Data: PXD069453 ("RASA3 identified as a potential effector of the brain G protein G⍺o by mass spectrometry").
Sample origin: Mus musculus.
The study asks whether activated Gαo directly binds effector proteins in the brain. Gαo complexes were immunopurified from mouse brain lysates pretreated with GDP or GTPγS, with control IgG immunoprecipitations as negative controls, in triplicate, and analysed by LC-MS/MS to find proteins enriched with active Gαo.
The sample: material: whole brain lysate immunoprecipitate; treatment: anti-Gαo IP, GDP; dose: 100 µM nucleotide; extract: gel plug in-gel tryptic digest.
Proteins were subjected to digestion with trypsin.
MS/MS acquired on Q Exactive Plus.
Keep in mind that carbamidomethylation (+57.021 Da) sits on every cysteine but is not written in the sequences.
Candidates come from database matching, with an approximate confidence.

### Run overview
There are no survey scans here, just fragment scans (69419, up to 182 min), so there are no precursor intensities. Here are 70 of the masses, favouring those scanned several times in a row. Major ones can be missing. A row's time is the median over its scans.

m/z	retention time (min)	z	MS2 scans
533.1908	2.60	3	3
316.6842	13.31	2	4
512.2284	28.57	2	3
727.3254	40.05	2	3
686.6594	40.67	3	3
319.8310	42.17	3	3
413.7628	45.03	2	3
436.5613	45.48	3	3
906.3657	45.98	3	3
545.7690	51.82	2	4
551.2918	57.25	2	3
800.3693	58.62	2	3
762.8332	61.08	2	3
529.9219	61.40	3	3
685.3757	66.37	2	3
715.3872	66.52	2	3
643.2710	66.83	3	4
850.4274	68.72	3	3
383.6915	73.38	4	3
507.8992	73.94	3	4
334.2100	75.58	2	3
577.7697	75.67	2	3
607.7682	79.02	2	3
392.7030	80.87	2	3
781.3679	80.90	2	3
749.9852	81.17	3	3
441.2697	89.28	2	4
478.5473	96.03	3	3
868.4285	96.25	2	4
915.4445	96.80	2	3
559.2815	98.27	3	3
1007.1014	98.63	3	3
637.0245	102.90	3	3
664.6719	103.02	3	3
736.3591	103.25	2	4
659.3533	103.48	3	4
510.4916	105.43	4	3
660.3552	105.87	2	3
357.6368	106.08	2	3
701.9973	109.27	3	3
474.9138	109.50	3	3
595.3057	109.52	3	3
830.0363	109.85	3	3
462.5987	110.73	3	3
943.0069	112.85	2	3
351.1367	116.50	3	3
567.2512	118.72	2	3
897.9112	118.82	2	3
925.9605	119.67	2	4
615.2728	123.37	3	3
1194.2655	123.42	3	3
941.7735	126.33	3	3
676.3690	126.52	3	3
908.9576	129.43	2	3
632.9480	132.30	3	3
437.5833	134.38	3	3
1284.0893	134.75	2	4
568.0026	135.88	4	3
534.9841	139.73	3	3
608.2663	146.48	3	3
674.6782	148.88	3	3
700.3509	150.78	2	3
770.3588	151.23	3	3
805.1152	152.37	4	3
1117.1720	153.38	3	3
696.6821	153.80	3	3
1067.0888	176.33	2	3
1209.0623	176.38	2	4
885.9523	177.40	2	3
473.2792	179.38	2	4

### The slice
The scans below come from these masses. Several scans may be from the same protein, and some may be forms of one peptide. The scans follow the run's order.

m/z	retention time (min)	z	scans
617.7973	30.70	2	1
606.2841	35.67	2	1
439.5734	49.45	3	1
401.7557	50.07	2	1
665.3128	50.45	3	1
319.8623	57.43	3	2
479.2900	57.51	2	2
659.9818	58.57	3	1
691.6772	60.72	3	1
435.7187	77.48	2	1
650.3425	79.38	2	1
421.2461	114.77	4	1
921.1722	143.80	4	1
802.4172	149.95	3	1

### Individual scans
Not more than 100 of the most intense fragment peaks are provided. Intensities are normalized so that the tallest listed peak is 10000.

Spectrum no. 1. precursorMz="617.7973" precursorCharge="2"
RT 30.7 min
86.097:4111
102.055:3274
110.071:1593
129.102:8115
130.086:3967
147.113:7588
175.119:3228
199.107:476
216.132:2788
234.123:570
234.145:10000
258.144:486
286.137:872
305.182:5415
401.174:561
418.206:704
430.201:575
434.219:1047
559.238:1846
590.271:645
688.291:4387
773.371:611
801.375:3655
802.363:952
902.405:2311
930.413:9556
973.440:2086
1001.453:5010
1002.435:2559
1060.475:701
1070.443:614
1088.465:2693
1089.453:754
Peaks accounted for: y(2) (234.145) | b(8) (930.413) | y(1)-H2O (129.102) | y(1) (147.113) | y(3) (305.182) | b(9) (1001.453) | b(6) (688.291) | imm(L/I) (86.097) | y(1)-NH3 (130.086) | b(7) (801.375) | imm(E) (102.055) | y(2)-H2O (216.132) | b(10) (1088.465) | b(5) (559.238) | y(4) (434.219) | b(4) (430.201)
Leading candidate: GRSEEELEASK
Match confidence: 0.99
Source protein: [F-actin]-monooxygenase MICAL3 (Mical3, Q8CJ19)

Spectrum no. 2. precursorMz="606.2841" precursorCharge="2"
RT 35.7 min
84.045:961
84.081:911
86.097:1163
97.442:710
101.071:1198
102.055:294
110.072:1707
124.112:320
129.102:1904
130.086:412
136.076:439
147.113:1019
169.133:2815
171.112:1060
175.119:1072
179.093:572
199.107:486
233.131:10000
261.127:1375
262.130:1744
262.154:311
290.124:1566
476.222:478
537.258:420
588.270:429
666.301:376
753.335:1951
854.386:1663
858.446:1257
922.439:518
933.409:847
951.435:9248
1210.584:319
Peaks accounted for: a(2) (233.131) | y(9) (951.435) | y(7) (753.335) | y(8) (854.386) | b(2) (261.127) | imm(L/I) (86.097) | y(1) (175.119) | internal PT-CO (171.112) | imm(E-H2O) (84.045) | internal PT (199.107) | y(9)²⁺ (476.222) | y(5) (537.258) | y(6) (666.301) | y(2) (262.154) | imm(E) (102.055)
Leading candidate: M(+15.99)LPTSESSTSR
Match confidence: 0.99
Source protein: [F-actin]-monooxygenase MICAL3 (Mical3, Q8CJ19)

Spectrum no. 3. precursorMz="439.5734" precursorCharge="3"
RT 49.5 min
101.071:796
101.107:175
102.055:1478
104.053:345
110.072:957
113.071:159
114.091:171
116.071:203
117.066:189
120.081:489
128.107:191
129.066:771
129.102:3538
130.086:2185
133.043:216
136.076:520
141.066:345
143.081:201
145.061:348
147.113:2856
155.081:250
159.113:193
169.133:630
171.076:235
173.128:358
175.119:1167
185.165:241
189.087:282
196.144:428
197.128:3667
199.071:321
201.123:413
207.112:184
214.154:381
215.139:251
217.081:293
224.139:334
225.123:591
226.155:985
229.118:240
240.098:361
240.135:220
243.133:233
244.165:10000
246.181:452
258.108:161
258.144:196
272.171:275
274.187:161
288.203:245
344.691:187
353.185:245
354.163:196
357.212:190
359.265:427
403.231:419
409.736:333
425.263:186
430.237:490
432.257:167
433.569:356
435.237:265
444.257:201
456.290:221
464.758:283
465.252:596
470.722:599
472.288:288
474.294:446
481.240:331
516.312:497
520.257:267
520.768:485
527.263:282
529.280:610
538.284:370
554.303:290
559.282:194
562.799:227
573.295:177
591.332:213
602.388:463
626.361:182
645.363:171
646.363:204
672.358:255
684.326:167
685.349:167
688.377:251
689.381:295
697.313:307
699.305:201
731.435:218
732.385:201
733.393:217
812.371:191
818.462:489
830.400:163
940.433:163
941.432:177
Peaks accounted for: y(1)-H2O (129.102) | y(1) (147.113) | y(1)-NH3 (130.086) | imm(E) (102.055) | a(1) (101.071) | y(9)-H2O²⁺ (529.280) | b(8)-H2O²⁺ (470.722) | y(8)-NH3²⁺ (465.252) | b(2)-NH3 (225.123) | y(7) (818.462) | y(5) (602.388) | y(2) (246.181) | y(4) (474.294) | y(3) (359.265) | a(2) (214.154) | y(9)²⁺ (538.284) | precursor-H2O³⁺ (433.569) | b(2)-H2O (224.139) | y(7)²⁺ (409.736) | b(4)-H2O (481.240) | b(6)-H2O (697.313) | y(8)-H2O²⁺ (464.758) | b(9)-H2O²⁺ (527.263) | b(3)-H2O (353.185) | y(6) (731.435) | b(3)-NH3 (354.163) | y(6)-H2O²⁺ (357.212) | b(8)-NH3 (941.432) | imm(K) (101.107) | b(8)-H2O (940.433)
Leading candidate: QLEQSEKDLVK
Match confidence: 0.99
Source protein: Protein RUFY3 (Rufy3, Q9D394)

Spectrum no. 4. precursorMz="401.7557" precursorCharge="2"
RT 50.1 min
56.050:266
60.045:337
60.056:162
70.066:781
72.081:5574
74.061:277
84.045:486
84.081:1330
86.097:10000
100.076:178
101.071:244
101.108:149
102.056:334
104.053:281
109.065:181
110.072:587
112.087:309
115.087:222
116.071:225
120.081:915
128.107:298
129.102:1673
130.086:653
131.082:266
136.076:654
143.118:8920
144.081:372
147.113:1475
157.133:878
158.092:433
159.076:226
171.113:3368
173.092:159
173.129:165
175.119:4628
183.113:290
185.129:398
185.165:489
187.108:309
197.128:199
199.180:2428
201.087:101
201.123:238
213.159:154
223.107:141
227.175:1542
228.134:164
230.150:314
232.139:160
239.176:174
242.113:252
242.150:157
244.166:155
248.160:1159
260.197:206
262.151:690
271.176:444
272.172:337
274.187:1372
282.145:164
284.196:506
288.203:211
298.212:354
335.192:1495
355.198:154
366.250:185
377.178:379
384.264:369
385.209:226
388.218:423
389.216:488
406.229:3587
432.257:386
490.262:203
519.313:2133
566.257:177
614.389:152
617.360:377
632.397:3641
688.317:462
Peaks accounted for: imm(L/I) (86.097) | a(2) (143.118) | imm(V) (72.081) | y(6) (632.397) | y(4) (406.229) | b(2) (171.113) | internal LI-CO (199.180) | y(5) (519.313) | y(1)-H2O (129.102) | internal LI (227.175) | y(3) (335.192) | y(1) (147.113) | imm(K-NH3) (84.081) | y(2) (248.160) | internal IA-CO (157.133) | y(1)-NH3 (130.086) | b(3) (284.196) | internal VL-CO (185.165) | y(4)-H2O (388.218) | internal IA (185.129) | internal LIA (298.212) | imm(S) (60.045) | y(2)-H2O (230.150) | imm(T) (74.061) | internal AS-CO (131.082) | internal AS (159.076) | internal VL (213.159) | y(6)-H2O (614.389) | imm(K) (101.108)
Leading candidate: AVLIASTK
Match confidence: 0.99
Source protein: [F-actin]-monooxygenase MICAL3 (Mical3, Q8CJ19)

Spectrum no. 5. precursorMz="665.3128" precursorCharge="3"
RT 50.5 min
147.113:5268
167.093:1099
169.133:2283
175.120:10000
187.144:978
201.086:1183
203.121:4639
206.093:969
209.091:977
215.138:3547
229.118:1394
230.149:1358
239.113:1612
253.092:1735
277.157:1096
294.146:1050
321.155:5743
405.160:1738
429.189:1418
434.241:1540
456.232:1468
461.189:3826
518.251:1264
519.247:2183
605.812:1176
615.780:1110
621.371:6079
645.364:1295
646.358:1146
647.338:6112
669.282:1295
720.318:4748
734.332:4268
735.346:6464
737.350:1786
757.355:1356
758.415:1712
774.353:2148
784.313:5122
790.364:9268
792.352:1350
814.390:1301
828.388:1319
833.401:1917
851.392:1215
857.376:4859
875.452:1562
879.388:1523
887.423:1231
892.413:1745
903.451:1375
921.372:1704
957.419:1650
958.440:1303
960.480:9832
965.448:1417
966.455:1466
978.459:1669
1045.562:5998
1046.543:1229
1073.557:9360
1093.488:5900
Peaks accounted for: b(10) (960.480) | b(11) (1073.557) | b(8) (790.364) | a(11) (1045.562) | y(1) (147.113) | y(7) (784.313) | y(8)-CH4SO (857.376) | y(7)-CH4SO (720.318) | y(8)²⁺ (461.189) | y(8) (921.372) | a(9) (875.452) | y(8)-CH4SO²⁺ (429.189) | b(9) (903.451) | y(2)-CH4SO (230.149) | y(6) (669.282) | b(12)²⁺ (605.812) | y(2) (294.146)
Leading candidate: RDLSSSSGLGLHDSSSNM(+15.99)K
Match confidence: 0.90
Source protein: [F-actin]-monooxygenase MICAL3 (Mical3, Q8CJ19)

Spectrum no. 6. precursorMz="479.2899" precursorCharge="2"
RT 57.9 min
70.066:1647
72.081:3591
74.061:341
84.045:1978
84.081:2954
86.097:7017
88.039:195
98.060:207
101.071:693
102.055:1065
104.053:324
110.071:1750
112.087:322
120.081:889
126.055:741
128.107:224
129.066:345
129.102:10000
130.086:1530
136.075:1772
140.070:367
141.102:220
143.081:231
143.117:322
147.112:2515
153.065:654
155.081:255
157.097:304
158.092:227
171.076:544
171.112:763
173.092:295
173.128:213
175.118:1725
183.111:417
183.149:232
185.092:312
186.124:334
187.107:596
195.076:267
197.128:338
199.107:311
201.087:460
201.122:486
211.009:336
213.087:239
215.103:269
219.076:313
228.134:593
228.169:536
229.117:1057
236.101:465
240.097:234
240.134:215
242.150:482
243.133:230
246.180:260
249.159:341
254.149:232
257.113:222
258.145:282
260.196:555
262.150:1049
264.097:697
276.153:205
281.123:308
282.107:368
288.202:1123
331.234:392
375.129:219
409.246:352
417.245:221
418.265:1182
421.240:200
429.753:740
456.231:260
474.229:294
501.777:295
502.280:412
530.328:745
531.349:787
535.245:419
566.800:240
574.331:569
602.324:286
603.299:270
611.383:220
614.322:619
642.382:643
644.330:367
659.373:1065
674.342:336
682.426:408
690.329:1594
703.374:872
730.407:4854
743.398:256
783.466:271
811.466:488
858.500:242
Peaks accounted for: imm(L/I) (86.097) | y(6) (730.407) | imm(V) (72.081) | imm(K-NH3) (84.081) | imm(E-H2O) (84.045) | y(1) (175.118) | y(2) (288.202) | imm(E) (102.055) | y(5) (659.373) | y(4) (530.328) | y(7)²⁺ (429.753) | b(2) (228.169) | imm(R-NH3) (112.087) | b(7) (783.466) | y(7) (858.500) | y(1)-NH3 (158.092) | y(3) (417.245) | y(7)-NH3²⁺ (421.240)
Leading candidate: VKAELELR
Match confidence: 0.99
Source protein: [F-actin]-monooxygenase MICAL3 (Mical3, Q8CJ19)

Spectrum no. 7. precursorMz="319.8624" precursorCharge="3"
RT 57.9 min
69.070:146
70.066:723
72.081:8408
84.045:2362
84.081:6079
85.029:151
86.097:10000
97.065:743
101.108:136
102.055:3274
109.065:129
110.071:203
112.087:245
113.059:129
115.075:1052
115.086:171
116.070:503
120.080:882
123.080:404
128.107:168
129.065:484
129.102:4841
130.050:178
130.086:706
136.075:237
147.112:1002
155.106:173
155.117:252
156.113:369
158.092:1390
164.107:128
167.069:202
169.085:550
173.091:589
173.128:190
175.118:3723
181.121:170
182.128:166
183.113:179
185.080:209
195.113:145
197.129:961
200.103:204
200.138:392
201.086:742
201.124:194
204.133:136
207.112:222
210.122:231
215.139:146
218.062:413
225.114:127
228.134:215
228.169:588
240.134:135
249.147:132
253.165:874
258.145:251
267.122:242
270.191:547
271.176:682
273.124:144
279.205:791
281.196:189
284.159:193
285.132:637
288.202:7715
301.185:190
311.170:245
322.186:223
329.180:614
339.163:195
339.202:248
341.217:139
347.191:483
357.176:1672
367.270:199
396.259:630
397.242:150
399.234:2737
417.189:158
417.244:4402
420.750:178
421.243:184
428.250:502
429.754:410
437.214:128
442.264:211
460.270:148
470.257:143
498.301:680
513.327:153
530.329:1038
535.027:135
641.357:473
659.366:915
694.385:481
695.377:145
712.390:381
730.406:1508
The same neutral mass as scan 6, in a different charge state and at about the same time. The peaks in common include scan 6's b(2), y(1), y(2), y(3), y(4), y(5), y(6) and y(7)²⁺.
Peaks accounted for: imm(L/I) (86.097) | imm(V) (72.081) | y(2) (288.202) | imm(K-NH3) (84.081) | y(3) (417.244) | y(1) (175.118) | imm(E) (102.055) | y(3)-H2O (399.234) | imm(E-H2O) (84.045) | y(6) (730.406) | y(1)-NH3 (158.092) | y(4) (530.329) | y(5) (659.366) | internal AE (201.086) | internal KAE (329.180) | internal AE-CO (173.091) | b(2) (228.169) | y(2)-H2O (270.191) | b(4) (428.250) | y(5)-H2O (641.357) | y(7)²⁺ (429.754) | internal KA (200.138) | y(6)-H2O (712.390) | imm(R-NH3) (112.087) | internal KAE-H2O (311.170) | internal KAEL (442.264) | b(3)-H2O (281.196) | y(7)-NH3²⁺ (421.243) | y(7)-H2O²⁺ (420.750) | imm(K) (101.108)
Leading candidate: VKAELELR
Match confidence: 0.99
Source protein: [F-actin]-monooxygenase MICAL3 (Mical3, Q8CJ19)

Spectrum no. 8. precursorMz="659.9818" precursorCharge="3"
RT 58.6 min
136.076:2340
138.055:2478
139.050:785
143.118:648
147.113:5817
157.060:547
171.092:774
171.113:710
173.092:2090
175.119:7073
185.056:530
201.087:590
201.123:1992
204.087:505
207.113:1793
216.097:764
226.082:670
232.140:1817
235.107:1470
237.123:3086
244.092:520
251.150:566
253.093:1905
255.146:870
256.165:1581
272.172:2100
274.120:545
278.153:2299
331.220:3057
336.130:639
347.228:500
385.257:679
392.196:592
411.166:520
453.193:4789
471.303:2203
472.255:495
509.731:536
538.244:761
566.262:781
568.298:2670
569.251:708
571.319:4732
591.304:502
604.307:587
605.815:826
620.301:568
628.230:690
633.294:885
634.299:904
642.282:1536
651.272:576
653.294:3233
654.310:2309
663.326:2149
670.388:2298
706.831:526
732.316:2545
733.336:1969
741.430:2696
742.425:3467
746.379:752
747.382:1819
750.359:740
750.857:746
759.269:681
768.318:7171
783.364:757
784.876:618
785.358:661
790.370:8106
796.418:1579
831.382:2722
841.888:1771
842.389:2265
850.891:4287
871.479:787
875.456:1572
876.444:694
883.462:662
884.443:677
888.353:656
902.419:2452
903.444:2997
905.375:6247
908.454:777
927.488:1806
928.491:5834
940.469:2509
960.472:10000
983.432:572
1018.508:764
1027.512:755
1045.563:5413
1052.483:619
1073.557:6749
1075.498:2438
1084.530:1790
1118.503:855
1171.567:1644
Relative to scan 5, the neutral mass is about 15.99 Da lighter. Shared peaks include scan 5's b(8), b(9), b(10), b(11), b(12)²⁺ and y(1). Moved by the same mass, divided by the ion's charge: that scan's y(2) to 278.153, y(6) to 653.294, y(7) to 768.318, y(8) to 905.375, y(8)²⁺ to 453.193.
Peaks accounted for: b(10) (960.472) | b(8) (790.370) | y(7) (768.318) | b(11) (1073.557) | y(8) (905.375) | y(1) (147.113) | a(11) (1045.563) | y(8)²⁺ (453.193) | b(17)²⁺ (850.891) | y(6) (653.294) | b(9) (903.444) | y(18)-H2O²⁺ (902.419) | y(10) (1075.498) | precursor-NH3³⁺ (654.310) | y(2) (278.153) | b(17)-NH3²⁺ (842.389) | b(13)²⁺ (663.326) | internal LS (201.123) | b(7) (733.336) | internal HD (253.093) | b(17)-H2O²⁺ (841.888) | a(9) (875.456) | b(12)²⁺ (605.815) | y(5) (566.262) | y(10)²⁺ (538.244) | b(15)²⁺ isotope (750.857) | b(15)²⁺ (750.359) | internal GL (171.113) | b(16)-NH3²⁺ (785.358) | y(8)-NH3 (888.353) | internal GL-CO (143.118) | b(16)-H2O²⁺ (784.876) | y(3) (392.196) | internal LH (251.150) | y(9)²⁺ (509.731) | b(14)²⁺ (706.831) | b(4) (472.255)
Leading candidate: RDLSSSSGLGLHDSSSNMK
Match confidence: 0.99
Source protein: [F-actin]-monooxygenase MICAL3 (Mical3, Q8CJ19)

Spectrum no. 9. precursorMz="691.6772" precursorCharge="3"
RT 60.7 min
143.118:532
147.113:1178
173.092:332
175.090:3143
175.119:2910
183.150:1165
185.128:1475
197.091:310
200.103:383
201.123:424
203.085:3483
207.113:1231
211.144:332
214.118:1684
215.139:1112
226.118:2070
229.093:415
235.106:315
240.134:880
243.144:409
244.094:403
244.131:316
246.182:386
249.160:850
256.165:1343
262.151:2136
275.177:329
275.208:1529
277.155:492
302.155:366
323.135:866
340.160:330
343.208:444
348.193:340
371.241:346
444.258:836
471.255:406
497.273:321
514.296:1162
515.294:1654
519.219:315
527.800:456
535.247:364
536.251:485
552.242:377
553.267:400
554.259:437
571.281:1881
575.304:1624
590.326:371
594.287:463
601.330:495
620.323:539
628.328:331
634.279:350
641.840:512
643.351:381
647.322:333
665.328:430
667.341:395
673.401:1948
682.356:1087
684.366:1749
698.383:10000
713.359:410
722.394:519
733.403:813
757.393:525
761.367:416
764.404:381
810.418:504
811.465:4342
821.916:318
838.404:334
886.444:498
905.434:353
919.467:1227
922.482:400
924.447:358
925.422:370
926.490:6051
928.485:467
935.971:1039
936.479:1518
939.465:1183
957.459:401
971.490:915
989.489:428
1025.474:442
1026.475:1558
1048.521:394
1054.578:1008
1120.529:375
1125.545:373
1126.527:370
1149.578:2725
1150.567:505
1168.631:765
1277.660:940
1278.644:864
Peaks accounted for: b(2) (203.085) | a(2) (175.090) | y(10) (1149.578) | y(2) (275.208) | y(16)²⁺ isotope (936.479) | y(8) (919.467) | y(1) (147.113) | y(16)²⁺ (935.971) | y(11) (1277.660) | y(17)²⁺ (971.490) | y(6) (733.403) | y(5) (620.323) | y(15)²⁺ (886.444) | y(9) (1048.521) | y(13)²⁺ (764.404) | b(3) (302.155) | b(8) (924.447) | y(14)²⁺ (821.916)
Leading candidate: MAVEDHLKTEGELSEEKK
Match confidence: 0.99
Source protein: [F-actin]-monooxygenase MICAL3 (Mical3, Q8CJ19)

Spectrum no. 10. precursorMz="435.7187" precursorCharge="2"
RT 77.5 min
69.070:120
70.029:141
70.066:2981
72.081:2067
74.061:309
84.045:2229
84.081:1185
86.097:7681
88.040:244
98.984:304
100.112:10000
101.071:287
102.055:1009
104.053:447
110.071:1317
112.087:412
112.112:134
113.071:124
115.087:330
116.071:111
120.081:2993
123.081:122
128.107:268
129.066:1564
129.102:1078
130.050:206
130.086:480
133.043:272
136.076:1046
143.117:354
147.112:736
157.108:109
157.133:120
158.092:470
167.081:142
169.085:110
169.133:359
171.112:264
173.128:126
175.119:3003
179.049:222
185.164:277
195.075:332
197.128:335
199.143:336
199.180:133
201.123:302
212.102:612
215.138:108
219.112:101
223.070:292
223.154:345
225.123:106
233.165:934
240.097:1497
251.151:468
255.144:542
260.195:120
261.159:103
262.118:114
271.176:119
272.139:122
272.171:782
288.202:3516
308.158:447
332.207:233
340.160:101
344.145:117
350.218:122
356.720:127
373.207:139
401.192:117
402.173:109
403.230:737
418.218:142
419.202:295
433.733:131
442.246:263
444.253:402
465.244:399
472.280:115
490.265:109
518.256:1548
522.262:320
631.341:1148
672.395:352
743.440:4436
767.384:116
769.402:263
Peaks accounted for: imm(L/I) (86.097) | y(2) (288.202) | y(1) (175.119) | a(1) (84.045) | y(4) (518.256) | b(2) (240.097) | y(5) (631.341) | y(3) (403.230) | a(2) (212.102) | y(1)-NH3 (158.092) | imm(R-NH3) (112.087) | b(2)-NH3 (223.070) | imm(Q) (101.071) | imm(D) (88.040) | y(2)-NH3 (271.176) | internal LDD (344.145) | y(1)-H2O (157.108)
Leading candidate: (-17.03)-QQLDDLR
Match confidence: 0.98
Source protein: Protein RUFY3 (Rufy3, Q9D394) (or a close relative)

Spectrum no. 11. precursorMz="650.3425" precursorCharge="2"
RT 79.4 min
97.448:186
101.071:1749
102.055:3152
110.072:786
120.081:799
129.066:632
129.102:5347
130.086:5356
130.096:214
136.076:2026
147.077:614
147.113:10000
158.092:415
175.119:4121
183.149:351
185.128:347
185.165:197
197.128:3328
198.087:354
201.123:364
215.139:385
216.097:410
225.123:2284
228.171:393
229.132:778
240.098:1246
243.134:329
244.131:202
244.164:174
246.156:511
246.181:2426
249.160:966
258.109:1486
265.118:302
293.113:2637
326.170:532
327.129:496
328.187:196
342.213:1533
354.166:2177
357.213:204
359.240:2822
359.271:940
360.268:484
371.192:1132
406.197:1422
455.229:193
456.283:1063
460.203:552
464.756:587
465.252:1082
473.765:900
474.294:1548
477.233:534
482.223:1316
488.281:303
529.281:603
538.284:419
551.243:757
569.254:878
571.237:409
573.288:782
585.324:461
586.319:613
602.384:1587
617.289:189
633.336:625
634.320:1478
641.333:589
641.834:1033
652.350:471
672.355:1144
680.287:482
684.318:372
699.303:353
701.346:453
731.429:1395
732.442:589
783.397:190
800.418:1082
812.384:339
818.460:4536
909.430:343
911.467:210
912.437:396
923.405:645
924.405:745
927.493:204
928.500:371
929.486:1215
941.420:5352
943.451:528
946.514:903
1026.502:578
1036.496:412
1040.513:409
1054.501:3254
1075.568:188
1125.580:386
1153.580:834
Against scan 3, this peptide measures about 17.03 Da lighter. Shared peaks include scan 3's y(1), y(2), y(3), y(4), y(5), y(6), y(7) and y(9)²⁺.
Peaks accounted for: y(1) (147.113) | y(1)-NH3 (130.086) | b(8) (941.420) | y(1)-H2O (129.102) | y(7) (818.460) | a(2) (197.128) | b(9) (1054.501) | imm(E) (102.055) | y(2) (246.181) | b(2) (225.123) | b(3) (354.166) | imm(Q) (101.071) | y(5) (602.384) | y(4) (474.294) | internal EQ (258.109) | y(6) (731.429) | b(4) (482.223) | internal EQ-H2O (240.098) | y(8)-NH3 (929.486) | internal LEQ (371.192) | y(8)-NH3²⁺ (465.252) | y(4)-H2O (456.283) | precursor-NH3²⁺ (641.834) | y(3) (359.271) | y(8) (946.514) | y(8)²⁺ (473.765) | b(5) (569.254) | b(10) (1153.580) | b(5)-H2O (551.243) | b(8)-NH3 (924.405) | b(8)-H2O (923.405) | y(10)-NH3²⁺ (586.319) | y(9)-H2O²⁺ (529.281) | precursor-H2O²⁺ (641.333) | y(8)-H2O²⁺ (464.756) | internal SEKD (460.203) | a(3) (326.170) | b(6)-H2O (680.287) | y(9)²⁺ (538.284) | b(9)-H2O (1036.496) | internal QS (216.097) | y(2)-H2O (228.171) | a(10) (1125.580) | internal LE-CO (215.139) | y(8)-H2O (928.500) | internal QS-H2O (198.087) | internal LE (243.134) | y(6)-H2O²⁺ (357.213) | internal KD (244.131) | internal DLV (328.187) | y(9) (1075.568)
Leading candidate: (-17.03)-QLEQSEKDLVK
Match confidence: 0.99
Source protein: Protein RUFY3 (Rufy3, Q9D394)

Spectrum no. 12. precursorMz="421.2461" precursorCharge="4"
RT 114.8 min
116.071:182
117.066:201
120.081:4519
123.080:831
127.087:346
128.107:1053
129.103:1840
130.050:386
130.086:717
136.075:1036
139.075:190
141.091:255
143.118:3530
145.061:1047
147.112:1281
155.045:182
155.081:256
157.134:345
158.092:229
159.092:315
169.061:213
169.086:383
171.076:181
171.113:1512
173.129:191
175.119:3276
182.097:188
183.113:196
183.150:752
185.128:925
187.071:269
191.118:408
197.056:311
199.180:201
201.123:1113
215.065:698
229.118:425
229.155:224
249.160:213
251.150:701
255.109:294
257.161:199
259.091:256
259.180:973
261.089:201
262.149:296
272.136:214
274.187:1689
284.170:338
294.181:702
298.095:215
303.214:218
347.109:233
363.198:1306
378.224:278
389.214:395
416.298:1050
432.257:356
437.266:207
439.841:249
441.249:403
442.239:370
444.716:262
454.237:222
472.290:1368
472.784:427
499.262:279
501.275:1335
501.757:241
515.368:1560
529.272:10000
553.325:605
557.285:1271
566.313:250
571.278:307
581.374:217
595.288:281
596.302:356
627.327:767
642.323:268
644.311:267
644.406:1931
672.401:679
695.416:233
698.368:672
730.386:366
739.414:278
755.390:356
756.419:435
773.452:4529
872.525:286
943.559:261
Peaks accounted for: b(5) (529.272) | y(6) (773.452) | y(1) (175.119) | y(5) (644.406) | y(4) (515.368) | a(5) (501.275) | y(3) (416.298) | y(6)-NH3 (756.419) | b(2)-NH3 (255.109) | y(7) (872.525) | b(7) (739.414) | y(6)-H2O²⁺ (378.224) | y(8) (943.559) | y(1)-NH3 (158.092) | b(4)-H2O (454.237) | y(2) (303.214) | b(2) (272.136)
Leading candidate: DRLSGPLAVEEVLKR
Match confidence: 0.99
Source protein: [F-actin]-monooxygenase MICAL3 (Mical3, Q8CJ19)

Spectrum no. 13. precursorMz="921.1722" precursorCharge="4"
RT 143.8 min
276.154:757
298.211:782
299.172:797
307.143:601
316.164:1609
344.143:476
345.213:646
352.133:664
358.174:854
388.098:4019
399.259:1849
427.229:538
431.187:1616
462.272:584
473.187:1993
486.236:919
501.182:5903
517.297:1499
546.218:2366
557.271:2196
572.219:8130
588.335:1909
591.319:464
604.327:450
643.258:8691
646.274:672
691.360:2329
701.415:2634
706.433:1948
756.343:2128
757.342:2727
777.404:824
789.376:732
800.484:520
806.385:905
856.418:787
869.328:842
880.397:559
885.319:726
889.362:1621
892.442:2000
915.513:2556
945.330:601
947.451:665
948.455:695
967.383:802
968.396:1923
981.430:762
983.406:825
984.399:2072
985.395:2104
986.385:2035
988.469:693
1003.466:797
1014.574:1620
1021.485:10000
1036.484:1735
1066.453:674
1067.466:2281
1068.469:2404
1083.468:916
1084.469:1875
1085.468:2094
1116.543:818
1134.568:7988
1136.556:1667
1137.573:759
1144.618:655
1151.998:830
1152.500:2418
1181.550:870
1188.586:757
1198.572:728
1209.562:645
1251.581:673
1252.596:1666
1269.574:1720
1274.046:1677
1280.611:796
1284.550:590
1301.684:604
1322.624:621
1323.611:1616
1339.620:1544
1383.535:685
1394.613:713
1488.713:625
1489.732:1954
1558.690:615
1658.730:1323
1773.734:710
Peaks accounted for: b(9) (1021.485) | b(10) (1134.568) | y(20)²⁺ isotope (1152.500) | internal PFADD (546.218) | y(6) (691.360) | b(8) (892.442) | y(9) (1036.484) | y(22)²⁺ (1274.046) | internal PFA (316.164) | y(4) (517.297) | y(14) (1658.730) | y(7) (806.385) | y(20)²⁺ (1151.998) | b(7) (777.404) | b(10)-H2O (1116.543) | b(9)-H2O (1003.466) | y(2) (276.154) | y(7)-NH3 (789.376) | y(12) (1394.613) | y(15) (1773.734) | b(4) (462.272) | internal VDE (344.143) | b(5) (591.319) | y(5) (604.327)
Leading candidate: KSFVESVDEIPFADDVEDTYDDKTEDSSLQEK at M+1
Match confidence: 0.99
Source protein: [F-actin]-monooxygenase MICAL3 (Mical3, Q8CJ19)

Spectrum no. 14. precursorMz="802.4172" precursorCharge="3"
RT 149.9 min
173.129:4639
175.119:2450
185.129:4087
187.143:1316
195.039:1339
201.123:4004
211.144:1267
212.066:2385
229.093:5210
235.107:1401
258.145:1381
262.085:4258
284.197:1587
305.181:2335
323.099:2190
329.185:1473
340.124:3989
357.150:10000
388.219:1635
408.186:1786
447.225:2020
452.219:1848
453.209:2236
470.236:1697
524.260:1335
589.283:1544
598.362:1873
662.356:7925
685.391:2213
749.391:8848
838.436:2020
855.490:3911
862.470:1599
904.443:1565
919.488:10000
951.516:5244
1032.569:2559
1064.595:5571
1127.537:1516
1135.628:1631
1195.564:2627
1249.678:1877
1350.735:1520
Peaks accounted for: b(3) (357.150) | y(9) (919.488) | y(7) (749.391) | y(6) (662.356) | b(2) (229.093) | internal IS-CO (173.129) | internal LA (185.129) | internal IS (201.123) | b(3)-NH3 (340.124) | y(9)-CH4SO (855.490) | y(10) (1032.569) | b(2)-NH3 (212.066) | y(3) (305.181) | b(4)-NH3 (453.209) | y(7)-CH4SO (685.391) | internal LAFD (447.225) | y(4) (452.219) | b(4) (470.236) | y(4)-CH4SO (388.219) | y(8) (862.470) | internal LGI (284.197) | internal EK (258.145) | internal PI (211.144)
Leading candidate: NNQLAFDIAEKELGISPIM(+15.99)TGK
Match confidence: 0.90
Source protein: [F-actin]-monooxygenase MICAL3 (Mical3, Q8CJ19)

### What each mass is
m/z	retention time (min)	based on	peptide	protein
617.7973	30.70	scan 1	GRSEEELEASK	Mical3
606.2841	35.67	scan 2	M(+15.99)LPTSESSTSR	Mical3
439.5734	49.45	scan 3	QLEQSEKDLVK	Rufy3
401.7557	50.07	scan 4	AVLIASTK	Mical3
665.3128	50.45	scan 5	RDLSSSSGLGLHDSSSNM(+15.99)K	Mical3
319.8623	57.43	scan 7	VKAELELR	Mical3
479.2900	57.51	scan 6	VKAELELR	Mical3
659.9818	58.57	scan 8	RDLSSSSGLGLHDSSSNMK	Mical3
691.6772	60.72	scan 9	MAVEDHLKTEGELSEEKK	Mical3
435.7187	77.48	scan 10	(-17.03)-QQLDDLR	Rufy3 (or a close relative)
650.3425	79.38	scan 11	(-17.03)-QLEQSEKDLVK	Rufy3
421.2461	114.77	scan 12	DRLSGPLAVEEVLKR	Mical3
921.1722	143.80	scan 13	KSFVESVDEIPFADDVEDTYDDKTEDSSLQEK at M+1	Mical3
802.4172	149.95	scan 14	NNQLAFDIAEKELGISPIM(+15.99)TGK	Mical3

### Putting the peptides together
- Scans 1, 2, 4, 5, 6, 7, 8, 9, 12, 13 and 14: 9 peptides of [F-actin]-monooxygenase MICAL3 (Mical3, Q8CJ19). These scans cover residues 578-599, 641-648, 975-985, 1051-1061, 1122-1129, 1304-1318, 1418-1436, 1511-1542 and 1929-1946 of its 1993 residues.
- Scans 3, 10 and 11: 2 peptides of Protein RUFY3 (Rufy3, Q9D394). These scans cover residues 396-402 and 442-452 of its 469 residues. 1 of the peptides could also come from a close relative.